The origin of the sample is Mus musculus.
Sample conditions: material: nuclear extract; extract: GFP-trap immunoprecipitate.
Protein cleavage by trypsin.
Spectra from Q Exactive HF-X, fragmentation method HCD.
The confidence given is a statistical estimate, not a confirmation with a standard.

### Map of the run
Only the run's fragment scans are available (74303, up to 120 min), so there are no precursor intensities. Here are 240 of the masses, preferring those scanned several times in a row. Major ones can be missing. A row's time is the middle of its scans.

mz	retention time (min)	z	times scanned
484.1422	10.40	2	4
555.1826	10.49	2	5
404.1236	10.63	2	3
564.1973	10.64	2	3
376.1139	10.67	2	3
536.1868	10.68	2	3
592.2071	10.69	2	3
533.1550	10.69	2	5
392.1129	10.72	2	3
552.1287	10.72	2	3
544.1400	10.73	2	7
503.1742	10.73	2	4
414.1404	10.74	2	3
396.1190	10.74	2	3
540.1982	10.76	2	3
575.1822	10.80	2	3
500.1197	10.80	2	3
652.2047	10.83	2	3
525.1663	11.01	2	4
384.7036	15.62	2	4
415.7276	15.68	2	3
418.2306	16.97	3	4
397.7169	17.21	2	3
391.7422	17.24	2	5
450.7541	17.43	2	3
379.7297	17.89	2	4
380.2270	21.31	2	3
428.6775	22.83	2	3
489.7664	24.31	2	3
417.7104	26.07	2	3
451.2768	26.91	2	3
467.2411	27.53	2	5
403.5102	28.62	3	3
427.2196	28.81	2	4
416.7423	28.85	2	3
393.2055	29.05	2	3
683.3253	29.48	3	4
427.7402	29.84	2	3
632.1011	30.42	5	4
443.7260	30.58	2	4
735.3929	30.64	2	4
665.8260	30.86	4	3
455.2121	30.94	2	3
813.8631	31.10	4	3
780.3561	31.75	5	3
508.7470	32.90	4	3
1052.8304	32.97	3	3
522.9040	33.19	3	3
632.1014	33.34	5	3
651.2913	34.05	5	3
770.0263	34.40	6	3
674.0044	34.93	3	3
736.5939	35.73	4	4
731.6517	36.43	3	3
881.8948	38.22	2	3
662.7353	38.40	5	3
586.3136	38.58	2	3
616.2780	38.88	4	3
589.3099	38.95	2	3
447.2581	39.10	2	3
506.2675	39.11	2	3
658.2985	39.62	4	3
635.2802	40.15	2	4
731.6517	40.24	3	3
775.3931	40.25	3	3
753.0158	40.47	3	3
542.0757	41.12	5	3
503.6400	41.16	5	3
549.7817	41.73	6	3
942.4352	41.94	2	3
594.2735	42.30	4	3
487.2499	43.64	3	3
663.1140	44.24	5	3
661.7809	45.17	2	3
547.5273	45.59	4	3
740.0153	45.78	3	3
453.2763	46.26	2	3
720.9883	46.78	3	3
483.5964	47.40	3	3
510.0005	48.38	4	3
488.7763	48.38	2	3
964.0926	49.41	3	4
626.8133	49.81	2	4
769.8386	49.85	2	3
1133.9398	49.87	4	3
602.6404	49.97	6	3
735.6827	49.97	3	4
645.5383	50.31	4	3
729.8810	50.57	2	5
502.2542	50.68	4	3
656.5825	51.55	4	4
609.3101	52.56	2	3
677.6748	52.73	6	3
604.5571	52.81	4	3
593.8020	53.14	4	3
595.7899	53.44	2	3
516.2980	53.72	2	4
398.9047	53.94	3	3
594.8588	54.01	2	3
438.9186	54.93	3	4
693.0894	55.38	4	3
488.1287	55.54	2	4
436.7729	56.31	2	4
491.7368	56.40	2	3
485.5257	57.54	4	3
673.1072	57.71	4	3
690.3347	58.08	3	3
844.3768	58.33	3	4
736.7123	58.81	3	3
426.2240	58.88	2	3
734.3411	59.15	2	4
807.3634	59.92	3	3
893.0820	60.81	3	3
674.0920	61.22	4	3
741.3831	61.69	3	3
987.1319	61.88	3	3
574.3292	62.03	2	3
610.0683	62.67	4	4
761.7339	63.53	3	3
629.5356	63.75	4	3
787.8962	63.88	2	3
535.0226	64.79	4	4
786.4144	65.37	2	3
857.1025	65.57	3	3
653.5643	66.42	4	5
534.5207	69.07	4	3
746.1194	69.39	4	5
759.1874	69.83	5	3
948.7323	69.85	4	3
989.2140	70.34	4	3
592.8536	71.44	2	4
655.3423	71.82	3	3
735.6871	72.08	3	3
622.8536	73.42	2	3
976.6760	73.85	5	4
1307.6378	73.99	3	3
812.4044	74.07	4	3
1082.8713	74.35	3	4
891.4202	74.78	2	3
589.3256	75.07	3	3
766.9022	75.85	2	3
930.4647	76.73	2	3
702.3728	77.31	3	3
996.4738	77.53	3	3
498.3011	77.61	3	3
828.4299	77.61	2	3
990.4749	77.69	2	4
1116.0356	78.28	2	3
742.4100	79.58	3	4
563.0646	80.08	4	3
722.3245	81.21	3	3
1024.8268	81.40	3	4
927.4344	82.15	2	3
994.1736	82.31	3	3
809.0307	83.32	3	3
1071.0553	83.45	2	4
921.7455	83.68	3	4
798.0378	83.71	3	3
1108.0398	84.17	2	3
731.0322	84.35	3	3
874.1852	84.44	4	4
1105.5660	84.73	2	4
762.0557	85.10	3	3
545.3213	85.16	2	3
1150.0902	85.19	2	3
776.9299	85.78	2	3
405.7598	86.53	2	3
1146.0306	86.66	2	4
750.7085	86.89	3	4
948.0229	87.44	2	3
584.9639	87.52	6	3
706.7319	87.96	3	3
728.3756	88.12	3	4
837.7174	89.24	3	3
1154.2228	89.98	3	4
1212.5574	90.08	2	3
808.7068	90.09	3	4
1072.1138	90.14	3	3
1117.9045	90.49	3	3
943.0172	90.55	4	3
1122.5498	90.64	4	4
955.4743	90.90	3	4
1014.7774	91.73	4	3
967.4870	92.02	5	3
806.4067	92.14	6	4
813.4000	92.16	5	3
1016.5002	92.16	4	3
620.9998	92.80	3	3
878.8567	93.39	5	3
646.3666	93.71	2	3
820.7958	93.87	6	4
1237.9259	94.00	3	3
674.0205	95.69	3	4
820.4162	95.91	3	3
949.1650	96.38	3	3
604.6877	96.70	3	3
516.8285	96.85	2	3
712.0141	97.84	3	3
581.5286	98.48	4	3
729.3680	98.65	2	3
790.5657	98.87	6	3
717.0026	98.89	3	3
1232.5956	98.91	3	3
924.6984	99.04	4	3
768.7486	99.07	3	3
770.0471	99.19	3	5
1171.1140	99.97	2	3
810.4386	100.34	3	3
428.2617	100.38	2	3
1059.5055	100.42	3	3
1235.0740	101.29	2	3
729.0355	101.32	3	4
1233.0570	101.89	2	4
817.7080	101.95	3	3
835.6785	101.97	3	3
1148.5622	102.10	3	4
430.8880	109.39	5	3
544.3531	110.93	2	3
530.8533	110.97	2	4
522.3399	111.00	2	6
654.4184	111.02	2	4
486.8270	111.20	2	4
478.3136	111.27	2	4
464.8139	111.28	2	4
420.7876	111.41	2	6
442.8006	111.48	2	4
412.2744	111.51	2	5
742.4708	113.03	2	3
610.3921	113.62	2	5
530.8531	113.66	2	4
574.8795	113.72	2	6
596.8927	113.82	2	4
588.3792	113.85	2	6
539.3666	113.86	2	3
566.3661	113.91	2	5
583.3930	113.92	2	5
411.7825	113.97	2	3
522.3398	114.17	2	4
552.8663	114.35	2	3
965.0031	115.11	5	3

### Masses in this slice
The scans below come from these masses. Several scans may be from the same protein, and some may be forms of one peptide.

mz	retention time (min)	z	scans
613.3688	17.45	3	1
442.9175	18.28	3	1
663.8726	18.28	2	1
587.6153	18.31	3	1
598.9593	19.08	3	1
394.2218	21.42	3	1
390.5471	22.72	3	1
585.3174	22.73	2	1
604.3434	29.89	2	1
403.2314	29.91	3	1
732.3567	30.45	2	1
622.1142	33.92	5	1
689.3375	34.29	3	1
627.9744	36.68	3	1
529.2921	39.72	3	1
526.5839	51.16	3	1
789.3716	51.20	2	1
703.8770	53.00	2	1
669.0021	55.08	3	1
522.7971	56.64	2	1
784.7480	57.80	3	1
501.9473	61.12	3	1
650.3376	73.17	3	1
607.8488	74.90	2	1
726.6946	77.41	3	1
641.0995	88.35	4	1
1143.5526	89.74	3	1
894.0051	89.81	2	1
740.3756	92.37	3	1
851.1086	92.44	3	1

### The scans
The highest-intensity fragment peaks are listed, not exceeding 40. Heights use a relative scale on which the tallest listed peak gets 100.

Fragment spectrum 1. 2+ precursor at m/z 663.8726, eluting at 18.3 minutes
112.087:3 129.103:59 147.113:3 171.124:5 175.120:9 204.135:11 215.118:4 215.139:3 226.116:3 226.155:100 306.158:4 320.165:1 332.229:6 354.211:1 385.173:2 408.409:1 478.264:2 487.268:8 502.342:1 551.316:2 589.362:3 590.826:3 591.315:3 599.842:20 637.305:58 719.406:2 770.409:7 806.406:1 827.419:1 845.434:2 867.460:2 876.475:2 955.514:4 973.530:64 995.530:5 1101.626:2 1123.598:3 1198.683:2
Peptide: GAPKPGTESGLKGK (99%)
Peak identities:
y10: 973.53
y1-H2O: 129.10
y12++: 599.84
y2: 204.14
y10++: 487.27
y3: 332.23
b11: 995.53
y10-H2O: 955.51
b13++: 590.83
y6: 589.36
b12: 1123.60
y1: 147.11
b3: 226.12
b7-H2O: 591.32
y10-H2O++: 478.26
y11++: 551.32
y9: 876.48
y11: 1101.63
y12: 1198.68
internal-PGTE: 385.17
y5: 502.34
b4: 354.21

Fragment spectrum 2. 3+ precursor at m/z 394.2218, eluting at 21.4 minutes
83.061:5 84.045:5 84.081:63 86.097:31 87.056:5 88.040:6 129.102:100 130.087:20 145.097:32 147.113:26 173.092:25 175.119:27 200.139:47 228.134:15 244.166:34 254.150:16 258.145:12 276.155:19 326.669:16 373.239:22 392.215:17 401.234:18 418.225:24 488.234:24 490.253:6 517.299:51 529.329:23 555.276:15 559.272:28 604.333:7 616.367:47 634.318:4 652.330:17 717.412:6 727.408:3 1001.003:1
Peptide: RMLKPYTGSK (99%)
Peak identities:
y1-H2O: 129.10
imm(K-NH3): 84.08
imm(L/I): 86.10
y1: 147.11
b4: 529.33
a3: 373.24
y1-NH3: 130.09
b3: 401.23
y4: 392.22
y6: 652.33
y6++: 326.67
y5: 555.28
y6-H2O: 634.32

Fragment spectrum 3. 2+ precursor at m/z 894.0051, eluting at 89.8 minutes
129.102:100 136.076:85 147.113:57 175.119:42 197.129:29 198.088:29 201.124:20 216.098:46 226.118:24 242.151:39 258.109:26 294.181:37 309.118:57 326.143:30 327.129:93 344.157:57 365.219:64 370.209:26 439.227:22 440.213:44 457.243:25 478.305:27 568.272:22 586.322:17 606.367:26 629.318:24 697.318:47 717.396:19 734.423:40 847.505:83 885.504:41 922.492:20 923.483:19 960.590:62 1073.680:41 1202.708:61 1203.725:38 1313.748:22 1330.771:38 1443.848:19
Peptide: QSQLQELILQQIAFK (99%)
Peak identities:
y1-H2O: 129.10
b3-NH3: 327.13
y7: 847.51
y3: 365.22
y8: 960.59
y10: 1202.71
b3: 344.16
y1: 147.11
b6-NH3: 697.32
b2: 216.10
b4-NH3: 440.21
y9: 1073.68
precursor-NH3++: 885.50
y6: 734.42
internal-QL: 242.15
y11: 1330.77
y2: 294.18
b3-H2O: 326.14
b2-H2O: 198.09
y4: 478.31
y5: 606.37
internal-QLQ: 370.21
internal-QE: 258.11
b4: 457.24
y11-NH3: 1313.75
b5-NH3: 568.27
b4-H2O: 439.23
b8-H2O: 922.49
y12: 1443.85
b8-NH3: 923.48
y6-NH3: 717.40

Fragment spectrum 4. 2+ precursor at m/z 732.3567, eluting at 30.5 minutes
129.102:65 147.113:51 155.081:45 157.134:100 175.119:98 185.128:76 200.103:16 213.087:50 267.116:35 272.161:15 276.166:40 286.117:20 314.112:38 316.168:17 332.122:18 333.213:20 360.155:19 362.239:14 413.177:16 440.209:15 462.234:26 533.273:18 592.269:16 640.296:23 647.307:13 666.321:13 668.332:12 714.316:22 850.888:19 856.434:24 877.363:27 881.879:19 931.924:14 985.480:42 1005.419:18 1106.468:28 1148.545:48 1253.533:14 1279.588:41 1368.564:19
Peptide: AIMYEETTYSKK (99%)
Peak identities:
a2: 157.13
b2: 185.13
y1-H2O: 129.10
y1: 147.11
y9: 1148.55
y8: 985.48
y10: 1279.59
y7: 856.43
y10++: 640.30
b3: 316.17
y3: 362.24

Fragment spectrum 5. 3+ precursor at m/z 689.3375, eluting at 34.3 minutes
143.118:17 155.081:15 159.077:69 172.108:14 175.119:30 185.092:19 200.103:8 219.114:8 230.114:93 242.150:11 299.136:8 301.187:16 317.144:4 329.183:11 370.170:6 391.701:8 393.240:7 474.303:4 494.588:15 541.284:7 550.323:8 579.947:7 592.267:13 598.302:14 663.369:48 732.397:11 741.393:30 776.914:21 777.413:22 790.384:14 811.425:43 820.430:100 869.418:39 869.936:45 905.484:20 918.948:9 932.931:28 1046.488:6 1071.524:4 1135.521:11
Peptide: SAAVSASS[+79.9663]PEAKDLNGGLRR (70%); SAAVSAS[+79.9663]SPEAKDLNGGLRR (20%)
Same sequence; the site is what is uncertain.
Peak identities (top candidate):
y16-H3PO4++: 820.43
b3: 230.11
b2: 159.08
y12++: 663.37
y16++: 869.42
y14-H3PO4++: 741.39
y1: 175.12
y15-H3PO4++ isotope: 777.41
y15-H3PO4++: 776.91
y18-H3PO4++: 905.48
a4: 301.19
y14++: 790.38
b4: 329.18
internal-AAV: 242.15
y17++: 918.95
y10++: 550.32
y7++: 393.24

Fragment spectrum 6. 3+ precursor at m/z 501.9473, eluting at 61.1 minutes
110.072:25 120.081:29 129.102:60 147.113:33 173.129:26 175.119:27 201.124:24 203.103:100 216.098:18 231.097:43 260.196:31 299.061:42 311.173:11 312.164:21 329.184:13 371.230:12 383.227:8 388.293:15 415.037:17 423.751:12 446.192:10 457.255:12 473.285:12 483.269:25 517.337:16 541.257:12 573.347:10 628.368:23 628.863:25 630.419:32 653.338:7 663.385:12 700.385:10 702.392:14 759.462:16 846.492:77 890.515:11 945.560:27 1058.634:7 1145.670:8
Peptide: TEQSLVSELEKLK (99%)
Peak identities:
a2: 203.10
y7: 846.49
y1-H2O: 129.10
b2: 231.10
y1: 147.11
y5: 630.42
y2: 260.20
y8: 945.56
internal-SL-CO: 173.13
y11-NH3++: 628.86
internal-SL: 201.12
y11-H2O++: 628.37
internal-QS: 216.10
y4: 517.34
y6: 759.46
y3: 388.29
internal-QSL: 329.18
b5-H2O: 541.26
y7++: 423.75
y8++: 473.29
y6-H2O++: 371.23
internal-QSL-H2O: 311.17
b4: 446.19
y10++: 573.35
y10: 1145.67
y9: 1058.63

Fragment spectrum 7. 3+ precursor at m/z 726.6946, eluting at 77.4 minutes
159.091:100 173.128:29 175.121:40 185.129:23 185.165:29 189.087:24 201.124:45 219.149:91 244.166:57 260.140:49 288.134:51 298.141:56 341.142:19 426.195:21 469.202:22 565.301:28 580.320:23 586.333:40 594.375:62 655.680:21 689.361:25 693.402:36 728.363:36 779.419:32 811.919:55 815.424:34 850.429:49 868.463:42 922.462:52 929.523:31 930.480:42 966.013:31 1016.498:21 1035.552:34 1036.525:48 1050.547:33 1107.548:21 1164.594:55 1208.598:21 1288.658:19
Peptide: STLSPDQQLTAWSYDQLPK (90%)
Peak identities:
imm(W): 159.09
y2: 244.17
y7: 850.43
b2: 189.09
internal-PDQQ: 469.20
y9: 1107.55
y10: 1208.60

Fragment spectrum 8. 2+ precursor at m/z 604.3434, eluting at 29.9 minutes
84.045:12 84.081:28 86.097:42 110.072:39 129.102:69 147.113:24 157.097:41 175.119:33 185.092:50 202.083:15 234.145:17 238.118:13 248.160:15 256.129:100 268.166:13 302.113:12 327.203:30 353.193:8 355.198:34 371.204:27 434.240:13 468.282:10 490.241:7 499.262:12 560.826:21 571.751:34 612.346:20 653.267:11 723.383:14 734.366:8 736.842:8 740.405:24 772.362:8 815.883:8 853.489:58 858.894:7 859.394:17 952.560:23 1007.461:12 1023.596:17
Peptide: SPAVLQLQHSK (99%)
Peak identities:
b3: 256.13
y1-H2O: 129.10
y7: 853.49
b2: 185.09
imm(L/I): 86.10
a2: 157.10
imm(H): 110.07
b4: 355.20
a4: 327.20
imm(K-NH3): 84.08
y3: 371.20
y1: 147.11
y6: 740.41
y8: 952.56
y10++: 560.83
y5: 612.35
y9: 1023.60
y2: 234.15
y6-NH3: 723.38
internal-PAV: 268.17
b3-H2O: 238.12
y4: 499.26
imm(Q-NH3): 84.05
b5: 468.28
y3-H2O: 353.19

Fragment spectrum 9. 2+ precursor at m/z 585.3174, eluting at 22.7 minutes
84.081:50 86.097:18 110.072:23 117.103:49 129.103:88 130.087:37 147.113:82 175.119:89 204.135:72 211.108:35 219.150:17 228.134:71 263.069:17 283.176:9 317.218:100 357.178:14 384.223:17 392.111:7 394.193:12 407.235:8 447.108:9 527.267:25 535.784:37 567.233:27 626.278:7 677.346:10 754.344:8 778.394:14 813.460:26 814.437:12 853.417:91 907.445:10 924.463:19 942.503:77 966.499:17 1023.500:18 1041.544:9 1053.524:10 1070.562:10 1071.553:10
Peptide: VQEARPGDLGK (99%)
Peak identities:
y3: 317.22
b8: 853.42
y1-H2O: 129.10
y1: 147.11
y9: 942.50
y2: 204.14
b2: 228.13
imm(K-NH3): 84.08
y10++: 535.78
y1-NH3: 130.09
b2-NH3: 211.11
y8: 813.46
y10-NH3++: 527.27
imm(L/I): 86.10
b9: 966.50
b3: 357.18
y10: 1070.56
y8++: 407.24

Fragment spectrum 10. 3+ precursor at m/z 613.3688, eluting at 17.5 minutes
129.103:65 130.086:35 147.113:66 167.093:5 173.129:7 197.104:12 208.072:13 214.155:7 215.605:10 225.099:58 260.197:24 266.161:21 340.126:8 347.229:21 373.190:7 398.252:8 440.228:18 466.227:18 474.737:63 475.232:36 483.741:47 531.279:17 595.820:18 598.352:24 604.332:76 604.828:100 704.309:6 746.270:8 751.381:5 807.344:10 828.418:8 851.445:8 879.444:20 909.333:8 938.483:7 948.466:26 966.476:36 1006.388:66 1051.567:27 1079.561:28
Peptide: none found

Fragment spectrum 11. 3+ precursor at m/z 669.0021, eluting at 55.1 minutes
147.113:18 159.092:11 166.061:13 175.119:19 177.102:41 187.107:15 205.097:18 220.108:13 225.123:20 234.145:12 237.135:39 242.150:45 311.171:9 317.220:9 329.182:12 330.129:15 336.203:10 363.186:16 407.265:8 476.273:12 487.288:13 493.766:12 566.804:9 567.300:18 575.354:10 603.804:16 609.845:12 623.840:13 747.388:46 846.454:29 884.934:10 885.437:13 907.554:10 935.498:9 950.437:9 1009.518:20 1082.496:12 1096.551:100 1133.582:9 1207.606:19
Peptide: VHVQFFDDSPTRGWVSK (90%)
Peak identities:
b2: 237.14
y1: 147.11
y15++ isotope: 885.44
y2: 234.15
imm(W): 159.09
y15++: 884.93
b3: 336.20
Likely co-fragmented peptide: IQSYVGDVLSEK (2+), giving b2 242.15, b3 329.18, y3 363.19, y4 476.27, y7 747.39, y8 846.45, y9 1009.52, y10 1096.55

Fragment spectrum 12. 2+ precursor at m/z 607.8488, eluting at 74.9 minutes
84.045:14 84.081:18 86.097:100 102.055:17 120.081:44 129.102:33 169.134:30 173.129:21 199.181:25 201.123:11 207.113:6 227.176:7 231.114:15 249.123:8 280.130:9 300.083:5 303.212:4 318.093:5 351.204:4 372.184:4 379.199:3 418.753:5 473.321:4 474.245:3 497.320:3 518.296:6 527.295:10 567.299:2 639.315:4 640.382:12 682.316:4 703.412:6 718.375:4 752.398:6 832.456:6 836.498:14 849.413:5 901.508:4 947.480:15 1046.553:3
Peptide: [-17.0265]-QAPVPVLGPTPR (90%)
Peak identities:
imm(L/I): 86.10
y8: 836.50
a1: 84.05
y6: 640.38
y5: 527.30
b3: 280.13
y8++: 418.75
a4: 351.20
b4: 379.20
Likely co-fragmented peptide: SFKEFLLSLDDSVDETEAVKR (4+), giving y2 303.21, y4 473.32, b5 639.32, y6 703.41, b6 752.40, y7 832.46, y8 947.48, y9 1046.55

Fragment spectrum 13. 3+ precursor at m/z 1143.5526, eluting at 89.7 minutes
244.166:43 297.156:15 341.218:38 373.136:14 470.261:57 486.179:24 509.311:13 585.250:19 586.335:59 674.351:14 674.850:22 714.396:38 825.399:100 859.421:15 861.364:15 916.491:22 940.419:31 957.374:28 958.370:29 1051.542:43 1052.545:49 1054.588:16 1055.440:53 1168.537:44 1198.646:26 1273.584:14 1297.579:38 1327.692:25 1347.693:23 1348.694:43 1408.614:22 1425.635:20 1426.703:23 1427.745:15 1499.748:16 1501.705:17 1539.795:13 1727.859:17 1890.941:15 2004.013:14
Peptide: LITGAADSELRAWDIDYLQEIDDPEEPEPK (90%)
Peak identities:
y7: 825.40
y4: 470.26
y10: 1168.54
y2: 244.17
y11: 1297.58
y8: 940.42
b12: 1198.65
y12-NH3: 1408.61
y12: 1425.64
b16: 1727.86
b14: 1499.75
b18: 2004.01
b6-H2O: 509.31

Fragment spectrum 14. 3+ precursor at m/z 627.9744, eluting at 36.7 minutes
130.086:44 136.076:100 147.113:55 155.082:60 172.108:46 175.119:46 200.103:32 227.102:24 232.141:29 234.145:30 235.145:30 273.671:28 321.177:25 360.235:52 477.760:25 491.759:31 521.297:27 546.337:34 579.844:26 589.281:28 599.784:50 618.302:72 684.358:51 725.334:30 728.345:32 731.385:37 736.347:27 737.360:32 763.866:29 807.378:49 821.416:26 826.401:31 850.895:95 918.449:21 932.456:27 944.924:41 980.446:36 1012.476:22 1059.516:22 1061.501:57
Peptide: NREFALSNEHYSLSSK (99%)
Peak identities:
imm(Y): 136.08
b5: 618.30
b9: 1061.50
y1: 147.11
y6: 684.36
b10++: 599.78
y1-NH3: 130.09
b6: 731.39
y2: 234.15
b8: 932.46
y5: 521.30
y7: 821.42
y3: 321.18

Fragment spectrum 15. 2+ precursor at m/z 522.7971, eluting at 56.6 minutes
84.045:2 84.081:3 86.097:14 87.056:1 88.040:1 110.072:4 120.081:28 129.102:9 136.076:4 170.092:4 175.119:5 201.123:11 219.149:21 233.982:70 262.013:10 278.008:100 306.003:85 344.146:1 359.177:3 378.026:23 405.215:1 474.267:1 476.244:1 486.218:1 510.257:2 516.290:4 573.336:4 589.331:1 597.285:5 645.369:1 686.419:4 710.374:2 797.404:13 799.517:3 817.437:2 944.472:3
Peptide: NMLLVAEVR (90%)
Peak identities:
imm(L/I): 86.10
y1: 175.12
y6: 686.42
y5: 573.34
b3: 359.18
imm(E-H2O): 84.05
y4: 474.27
a1: 87.06
Likely co-fragmented peptide: VFSLSSEFK (2+), giving y4 510.26, y5 597.29, y6 710.37, y7 797.40, y8 944.47

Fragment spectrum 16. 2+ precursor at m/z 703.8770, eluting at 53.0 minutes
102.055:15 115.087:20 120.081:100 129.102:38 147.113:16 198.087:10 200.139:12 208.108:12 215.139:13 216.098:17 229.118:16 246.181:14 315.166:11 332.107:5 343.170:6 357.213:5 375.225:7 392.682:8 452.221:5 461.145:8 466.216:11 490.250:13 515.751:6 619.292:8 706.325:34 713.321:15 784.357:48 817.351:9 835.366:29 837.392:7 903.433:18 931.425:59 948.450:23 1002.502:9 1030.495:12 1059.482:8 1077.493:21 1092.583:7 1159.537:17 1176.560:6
Peptide: unassigned

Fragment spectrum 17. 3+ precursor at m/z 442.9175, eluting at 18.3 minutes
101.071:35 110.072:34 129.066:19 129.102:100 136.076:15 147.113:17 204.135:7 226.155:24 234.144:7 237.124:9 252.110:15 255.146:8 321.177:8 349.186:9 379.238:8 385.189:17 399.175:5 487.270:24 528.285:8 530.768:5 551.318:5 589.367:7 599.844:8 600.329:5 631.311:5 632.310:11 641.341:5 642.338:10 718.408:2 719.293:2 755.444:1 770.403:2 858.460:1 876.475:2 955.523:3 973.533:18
The same neutral mass as scan 1, in a different charge state and at about the same time. The peaks in common include that scan's y1, y2, y6, y9, y10, y10++, y11++ and y12++.
Peptide: GAPKPGTESGLKGK (99%)
Peak identities:
y1-H2O: 129.10
a2: 101.07
y10++: 487.27
b2: 129.07
y10: 973.53
y1: 147.11
y12++: 599.84
y2: 204.14
y6: 589.37
y11++: 551.32
y10-H2O: 955.52
y9: 876.48
y7: 718.41

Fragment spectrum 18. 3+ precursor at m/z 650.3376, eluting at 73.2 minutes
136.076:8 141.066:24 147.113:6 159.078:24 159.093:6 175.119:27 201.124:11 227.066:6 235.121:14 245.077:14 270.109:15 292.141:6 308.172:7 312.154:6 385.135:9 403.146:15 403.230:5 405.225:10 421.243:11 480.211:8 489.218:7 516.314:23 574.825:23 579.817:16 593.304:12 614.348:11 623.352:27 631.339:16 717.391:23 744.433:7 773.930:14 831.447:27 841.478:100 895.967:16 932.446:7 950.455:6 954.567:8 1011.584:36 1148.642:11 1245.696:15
Peptide: GTEDITSPHGIPLDLLDR (99%)
Peak identities:
y7: 841.48
y9: 1011.58
y1: 175.12
y11++: 623.35
y15++: 831.45
b2: 159.08
b2-H2O: 141.07
y10++: 574.83
y13++: 717.39
y4: 516.31
y16++: 895.97
y5: 631.34
y11: 1245.70
b3-H2O: 270.11
b4: 403.15
y14++: 773.93
internal-PH: 235.12
internal-ED: 245.08
y11-H2O++: 614.35
y7++: 421.24
y10: 1148.64
internal-PHGI: 405.23
b4-H2O: 385.14
y8: 954.57
y6: 744.43
internal-HGI: 308.17
b10-H2O++: 489.22
internal-ED-H2O: 227.07
internal-PHG: 292.14
y3: 403.23

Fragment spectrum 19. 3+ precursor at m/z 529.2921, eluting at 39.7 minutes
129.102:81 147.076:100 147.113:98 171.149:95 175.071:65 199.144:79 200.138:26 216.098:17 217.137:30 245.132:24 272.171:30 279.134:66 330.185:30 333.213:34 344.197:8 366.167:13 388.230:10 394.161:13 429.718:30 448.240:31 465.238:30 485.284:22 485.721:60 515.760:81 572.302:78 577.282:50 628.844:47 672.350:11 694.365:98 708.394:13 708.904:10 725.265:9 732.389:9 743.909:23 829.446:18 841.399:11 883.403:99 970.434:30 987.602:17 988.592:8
Peptide: VVMLLTAGGGGGAGGGRR (90%)
Peak identities:
y16++: 694.37
a2: 171.15
y13++: 515.76
b2: 199.14
y14++: 572.30
y15++: 628.84
y11++: 429.72
y12++: 465.24
b3: 330.19
y11-NH3: 841.40
internal-VML: 344.20

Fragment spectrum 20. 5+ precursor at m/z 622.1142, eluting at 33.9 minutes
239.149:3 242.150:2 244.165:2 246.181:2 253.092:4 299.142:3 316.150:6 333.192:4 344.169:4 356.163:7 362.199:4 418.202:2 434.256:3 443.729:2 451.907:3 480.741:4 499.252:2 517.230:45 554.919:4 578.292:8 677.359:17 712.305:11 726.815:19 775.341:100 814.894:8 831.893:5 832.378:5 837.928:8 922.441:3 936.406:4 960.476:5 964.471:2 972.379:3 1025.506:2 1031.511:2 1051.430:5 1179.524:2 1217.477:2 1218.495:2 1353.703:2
Peptide: QTFTHNPLLQHDPSHPPKAPNSNNSSIK (60%)
Peak identities:
y13++: 677.36
b6-NH3: 712.31
y16++: 837.93
b6-H2O++: 356.16
y9: 960.48
y9++: 480.74
y13+++: 451.91
b5-H2O++: 299.14
y4: 434.26
b8-NH3: 922.44
y10: 1031.51
y13: 1353.70
Likely co-fragmented peptide: SDLPGSEKDNEDGSTWK (3+), giving b3 316.15, y2 333.19, y5 578.29, y8 936.41, y9 1051.43, y10 1179.52

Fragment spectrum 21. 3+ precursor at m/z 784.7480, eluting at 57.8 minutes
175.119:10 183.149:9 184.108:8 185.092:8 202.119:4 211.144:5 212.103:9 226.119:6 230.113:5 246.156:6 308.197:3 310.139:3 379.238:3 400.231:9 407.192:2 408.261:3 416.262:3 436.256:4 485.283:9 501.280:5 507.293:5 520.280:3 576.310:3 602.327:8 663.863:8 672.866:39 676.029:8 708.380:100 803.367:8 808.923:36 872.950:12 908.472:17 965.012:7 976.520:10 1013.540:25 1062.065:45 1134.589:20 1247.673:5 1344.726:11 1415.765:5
Peptide: QTPPLAQPSASPYREALELQR (90%)
Peak identities:
y19+++: 708.38
y19++: 1062.07
y14++: 808.92
y18++: 1013.54
y16++: 908.47
y15++: 872.95
y1: 175.12
b2-H2O: 212.10
internal-PL-CO: 183.15
y18+++: 676.03
internal-PS: 185.09
y17++: 965.01
internal-QP: 226.12
internal-PPLAQ: 507.29
internal-PL: 211.14
b2: 230.11
a2: 202.12
internal-PPL: 308.20
b3-NH3: 310.14
y3: 416.26
b5-NH3: 520.28
b4-NH3: 407.19

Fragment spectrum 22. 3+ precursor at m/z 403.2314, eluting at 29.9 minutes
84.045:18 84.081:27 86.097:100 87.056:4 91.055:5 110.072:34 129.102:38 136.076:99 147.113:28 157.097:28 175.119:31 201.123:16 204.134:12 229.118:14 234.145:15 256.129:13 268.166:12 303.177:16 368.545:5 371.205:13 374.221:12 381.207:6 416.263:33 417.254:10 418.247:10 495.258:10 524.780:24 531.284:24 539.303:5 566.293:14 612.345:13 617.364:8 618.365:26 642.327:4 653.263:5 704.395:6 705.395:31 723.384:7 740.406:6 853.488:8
Same neutral mass as scan 8, in a different charge state and at about the same time. Shared peaks include that scan's b3, y1, y2, y3, y5, y6 and y7.
Peptide: SPAVLQLQHSK (99%)
Peak identities:
imm(L/I): 86.10
y1-H2O: 129.10
imm(H): 110.07
a2: 157.10
y1: 147.11
imm(K-NH3): 84.08
imm(Q-NH3): 84.05
y2: 234.15
y3: 371.21
y5: 612.35
b3: 256.13
y10+++: 374.22
internal-PAV: 268.17
y7-H2O++: 418.25
y7: 853.49
y6-NH3: 723.38
y6: 740.41

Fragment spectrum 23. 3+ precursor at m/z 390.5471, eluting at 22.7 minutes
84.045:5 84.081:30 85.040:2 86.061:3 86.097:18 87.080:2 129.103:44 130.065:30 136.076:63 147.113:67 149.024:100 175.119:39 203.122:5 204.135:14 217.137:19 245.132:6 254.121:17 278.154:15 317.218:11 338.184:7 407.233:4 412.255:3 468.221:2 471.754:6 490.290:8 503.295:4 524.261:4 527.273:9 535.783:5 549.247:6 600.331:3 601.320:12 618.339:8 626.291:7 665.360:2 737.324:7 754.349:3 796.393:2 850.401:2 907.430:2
The same neutral mass as scan 9, at another charge and at about the same time. The peaks in common include scan 9's y1, y2, y3, y8++ and y10++.
Peptide: VQEARPGDLGK (99%)
Peak identities:
y1: 147.11
y1-H2O: 129.10
imm(K-NH3): 84.08
imm(L/I): 86.10
y2: 204.14
y3: 317.22
y10-NH3++: 527.27
y9++: 471.75
imm(E-H2O): 84.05
y10++: 535.78
y8++: 407.23

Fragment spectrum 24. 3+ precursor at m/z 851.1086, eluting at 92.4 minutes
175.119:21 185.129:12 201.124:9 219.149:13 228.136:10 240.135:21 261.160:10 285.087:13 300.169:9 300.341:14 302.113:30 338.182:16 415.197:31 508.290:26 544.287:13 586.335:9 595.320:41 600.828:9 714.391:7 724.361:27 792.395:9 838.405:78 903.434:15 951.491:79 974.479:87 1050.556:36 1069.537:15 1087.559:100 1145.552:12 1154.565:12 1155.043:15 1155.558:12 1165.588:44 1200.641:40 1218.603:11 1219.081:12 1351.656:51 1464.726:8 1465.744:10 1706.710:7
Peptide: LASGSKDTDVIIWDVINESGLYR (99%)
Peak identities:
b11: 1087.56
b10: 974.48
y8: 951.49
y7: 838.41
y11: 1351.66
y10: 1165.59
y5: 595.32
b12: 1200.64
y9: 1050.56
internal-IWD: 415.20
internal-WD: 302.11
y6: 724.36
y4: 508.29
y1: 175.12
y2: 338.18
b11++: 544.29
b2: 185.13
internal-IN: 228.14
internal-IW: 300.17
b15-NH3++: 792.40
b12++: 600.83

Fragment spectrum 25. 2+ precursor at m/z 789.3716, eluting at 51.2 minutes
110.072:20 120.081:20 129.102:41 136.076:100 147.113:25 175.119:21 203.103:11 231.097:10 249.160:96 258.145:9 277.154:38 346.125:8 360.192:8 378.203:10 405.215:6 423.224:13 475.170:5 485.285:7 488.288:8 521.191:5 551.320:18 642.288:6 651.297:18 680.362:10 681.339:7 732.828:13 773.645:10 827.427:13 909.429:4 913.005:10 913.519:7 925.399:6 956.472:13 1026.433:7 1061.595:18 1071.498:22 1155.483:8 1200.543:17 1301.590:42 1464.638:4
Peptide: LYTEDEFEKFEK (99%)
Peak identities:
imm(Y): 136.08
a2: 249.16
y10: 1301.59
y1-H2O: 129.10
b2: 277.15
y1: 147.11
y8: 1071.50
imm(F): 120.08
y4: 551.32
y10++: 651.30
y9: 1200.54
y6: 827.43
y3: 423.22
y11++: 732.83
y7: 956.47
internal-TE-CO: 203.10
internal-TE: 231.10
y5: 680.36
b3: 378.20
y2-H2O: 258.15
b3-H2O: 360.19
internal-TED: 346.13
y10-H2O++: 642.29
y3-H2O: 405.22
internal-EDEF: 521.19
internal-TEDE: 475.17

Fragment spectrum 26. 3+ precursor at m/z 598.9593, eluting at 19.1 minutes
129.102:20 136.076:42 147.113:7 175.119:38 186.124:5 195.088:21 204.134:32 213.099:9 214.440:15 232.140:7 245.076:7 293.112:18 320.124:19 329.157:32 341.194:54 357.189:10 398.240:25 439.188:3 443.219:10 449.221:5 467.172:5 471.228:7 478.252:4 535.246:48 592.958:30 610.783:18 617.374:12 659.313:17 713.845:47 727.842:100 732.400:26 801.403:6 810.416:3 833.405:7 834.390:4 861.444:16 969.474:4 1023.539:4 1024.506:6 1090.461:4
Peptide: GRDYRDNTELPHHGK (90%)
Peak identities:
b12++: 727.84
y3: 341.19
imm(Y): 136.08
b3: 329.16
y2: 204.13
precursor-H2O+++: 592.96
internal-HG: 195.09
y1-H2O: 129.10
b10++: 610.78
b11++: 659.31
y1: 147.11
y2-H2O: 186.12
b9-NH3: 1090.46
y4: 478.25

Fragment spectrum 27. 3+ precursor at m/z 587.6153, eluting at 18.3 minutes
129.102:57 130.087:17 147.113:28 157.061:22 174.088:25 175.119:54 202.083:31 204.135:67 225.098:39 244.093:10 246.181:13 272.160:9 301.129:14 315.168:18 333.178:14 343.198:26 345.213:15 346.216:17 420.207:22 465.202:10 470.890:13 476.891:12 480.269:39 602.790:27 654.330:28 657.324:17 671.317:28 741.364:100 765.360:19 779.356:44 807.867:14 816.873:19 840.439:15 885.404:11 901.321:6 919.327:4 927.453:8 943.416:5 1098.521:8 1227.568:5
Peptide: RTEDRFAPGSSHSEGK (90%)
Peak identities:
y2: 204.14
y1-H2O: 129.10
b14++: 779.36
b12++: 671.32
y1: 147.11
b11++: 602.79
y4: 420.21
y3-H2O: 315.17
y1-NH3: 130.09
b15++: 807.87
y3: 333.18
y9: 885.40
Likely co-fragmented peptide: NSSDQEGNSVSSSPAHR (3+), giving y1 175.12, b2 202.08, y4 480.27, y6 654.33, y7 741.36, y12 1227.57

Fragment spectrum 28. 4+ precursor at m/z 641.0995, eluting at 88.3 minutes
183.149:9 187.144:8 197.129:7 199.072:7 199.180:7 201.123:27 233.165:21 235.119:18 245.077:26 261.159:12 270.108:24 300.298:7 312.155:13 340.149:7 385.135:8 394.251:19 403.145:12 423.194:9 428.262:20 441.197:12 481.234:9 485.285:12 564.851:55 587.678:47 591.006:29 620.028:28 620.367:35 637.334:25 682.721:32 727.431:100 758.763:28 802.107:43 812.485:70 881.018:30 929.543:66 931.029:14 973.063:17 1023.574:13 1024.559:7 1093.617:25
Compared with scan 18, this peptide measures about 612.38 Da heavier. The peaks in common include scan 18's b4. Shifted by that mass, divided by the ion's charge: scan 18's y7++ to 727.43 (y12++ here), y10++ to 881.02 (y15++ here), y11++ to 929.54 (y16++ here), y13++ to 1023.57 (y18++ here).
Peptide: GTEDITSPHGIPLDLLDRVMIIR (90%)
Peak identities:
y12++: 727.43
y14++: 812.49
y16++: 929.54
y9++: 564.85
y15+++: 587.68
y16+++ isotope: 620.37
y18+++: 682.72
y15++: 881.02
y16+++: 620.03
y20+++: 758.76
internal-ED: 245.08
b3-H2O: 270.11
y6++: 394.25
internal-PH: 235.12
y17++: 973.06
y18++: 1023.57
b4: 403.15
y12+++: 485.29
b4-H2O: 385.14

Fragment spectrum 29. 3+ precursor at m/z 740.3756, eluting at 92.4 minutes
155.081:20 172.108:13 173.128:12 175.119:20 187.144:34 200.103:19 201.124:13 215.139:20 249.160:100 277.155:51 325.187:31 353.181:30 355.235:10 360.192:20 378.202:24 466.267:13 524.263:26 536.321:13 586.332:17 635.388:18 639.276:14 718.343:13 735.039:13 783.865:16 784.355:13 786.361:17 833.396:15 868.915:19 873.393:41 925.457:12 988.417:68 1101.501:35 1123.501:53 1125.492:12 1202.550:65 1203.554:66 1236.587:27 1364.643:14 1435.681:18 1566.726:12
Peptide: QAGLLAVMAQLGCYVP[+15.9949]AE[-18.0106]KCR (40%)
Peak identities:
y10: 1123.50
b4-NH3: 353.18
y11: 1236.59
y1: 175.12
y16++: 868.92
b2: 200.10
b7-H2O: 635.39
y13: 1435.68
y14++: 783.87
y15++: 833.40
y12: 1364.64
a2: 172.11
y13++: 718.34
b5-NH3: 466.27
b6-H2O: 536.32
y14: 1566.73
y17++: 925.46
internal-AGLL: 355.24

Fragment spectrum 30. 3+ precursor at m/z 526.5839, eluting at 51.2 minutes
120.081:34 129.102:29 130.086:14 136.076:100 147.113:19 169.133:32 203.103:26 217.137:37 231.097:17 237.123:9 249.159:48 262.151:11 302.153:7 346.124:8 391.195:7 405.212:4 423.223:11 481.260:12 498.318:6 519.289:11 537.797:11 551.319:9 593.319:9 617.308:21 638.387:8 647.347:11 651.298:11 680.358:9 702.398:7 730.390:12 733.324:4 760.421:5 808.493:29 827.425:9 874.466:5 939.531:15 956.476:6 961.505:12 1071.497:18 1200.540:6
The same neutral mass as scan 25, in a different charge state and at about the same time. Recurring here: that scan's y3, y4, y5, y6, y7, y8, y9 and y10++.
Peptide: LYTEDEFEKFEK (99%)
Peak identities:
imm(Y): 136.08
a2: 249.16
imm(F): 120.08
y1-H2O: 129.10
internal-TE-CO: 203.10
y1: 147.11
y8: 1071.50
internal-TE: 231.10
y1-NH3: 130.09
y10++: 651.30
y3: 423.22
y5: 680.36
y6: 827.43
y4: 551.32
internal-TED: 346.12
y7: 956.48
y9: 1200.54
y3-H2O: 405.21
Likely co-fragmented peptide: MRIESLSSQLSNLQKESR (4+), giving y2 262.15, y3 391.20, y4 519.29, b5 617.31, y5 647.35, b6 730.39, y8 961.51

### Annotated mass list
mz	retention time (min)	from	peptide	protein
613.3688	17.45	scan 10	unknown	-
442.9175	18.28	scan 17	GAPKPGTESGLKGK	Luzp1
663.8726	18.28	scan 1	GAPKPGTESGLKGK	Luzp1
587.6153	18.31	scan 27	RTEDRFAPGSSHSEGK	Luzp1
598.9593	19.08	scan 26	GRDYRDNTELPHHGK	Inpp5d
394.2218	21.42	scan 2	RMLKPYTGSK	Msh6
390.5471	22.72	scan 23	VQEARPGDLGK	Inpp5d
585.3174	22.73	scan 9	VQEARPGDLGK	Inpp5d
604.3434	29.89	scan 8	SPAVLQLQHSK	Inpp5d
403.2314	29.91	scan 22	SPAVLQLQHSK	Inpp5d
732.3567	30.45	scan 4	AIMYEETTYSKK	Msh6
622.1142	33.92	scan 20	QTFTHNPLLQHDPSHPPKAPNSNNSSIK (uncertain)	Oxa1l, if the peptide is right
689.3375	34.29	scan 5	SAAVSASS[+79.9663]PEAKDLNGGLRR (site uncertain)	Msh6
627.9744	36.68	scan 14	NREFALSNEHYSLSSK	Luzp1
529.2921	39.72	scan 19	VVMLLTAGGGGGAGGGRR	Dhx33
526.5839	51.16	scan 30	LYTEDEFEKFEK	Dhx33
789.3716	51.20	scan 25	LYTEDEFEKFEK	Dhx33
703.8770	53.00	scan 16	unknown	-
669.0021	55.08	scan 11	VHVQFFDDSPTRGWVSK	Msh6
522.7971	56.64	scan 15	NMLLVAEVR	Dhx33
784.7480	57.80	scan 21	QTPPLAQPSASPYREALELQR	Dhx33
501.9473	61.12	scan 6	TEQSLVSELEKLK	Luzp1
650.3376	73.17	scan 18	GTEDITSPHGIPLDLLDR	Ruvbl1
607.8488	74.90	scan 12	[-17.0265]-QAPVPVLGPTPR	Inpp5d
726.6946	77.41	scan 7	STLSPDQQLTAWSYDQLPK	Inpp5d
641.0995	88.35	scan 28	GTEDITSPHGIPLDLLDRVMIIR	Ruvbl1
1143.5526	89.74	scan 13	LITGAADSELRAWDIDYLQEIDDPEEPEPK	Wdr3
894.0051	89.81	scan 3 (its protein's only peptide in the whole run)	QSQLQELILQQIAFK	Tfdp1 (rests on one peptide)
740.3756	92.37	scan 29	QAGLLAVMAQLGCYVP[+15.9949]AE[-18.0106]KCR (only a guess)	Msh6, if the peptide is right
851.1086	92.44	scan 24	LASGSKDTDVIIWDVINESGLYR	Wdr3

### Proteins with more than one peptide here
- Scans 1, 6, 14, 17 and 27: 4 peptides of Leucine zipper protein 1 (Luzp1, Q8R4U7). These scans cover residues 175-187, 405-420, 451-466 and 491-504 of its 1068 residues.
- Scans 2, 4, 5 and 11: 4 peptides of DNA mismatch repair protein Msh6 (Msh6, P54276). These scans cover residues 56-75, 129-155 and 839-850 of its 1358 residues. Scan 29 may belong here too.
- Scans 7, 8, 9, 12, 22, 23 and 26: 5 peptides of Phosphatidylinositol 3,4,5-trisphosphate 5-phosphatase 1 (Inpp5d, Q9ES52). These scans cover residues 932-950, 989-999, 1076-1087 and 1152-1177 of its 1191 residues.
- Scans 13 and 24: 2 peptides of WD repeat-containing protein 3 (Wdr3, Q8BHB4). These scans cover residues 122-144 and 206-235 of its 942 residues.
- Scans 15, 19, 21, 25 and 30: 4 peptides of ATP-dependent RNA helicase DHX33 (Dhx33, Q80VY9). These scans cover residues 24-62, 408-419 and 579-587 of its 698 residues.
- Scans 18 and 28: 2 peptides of RuvB-like 1 (Ruvbl1, P60122). These scans cover residues 340-362 of its 456 residues.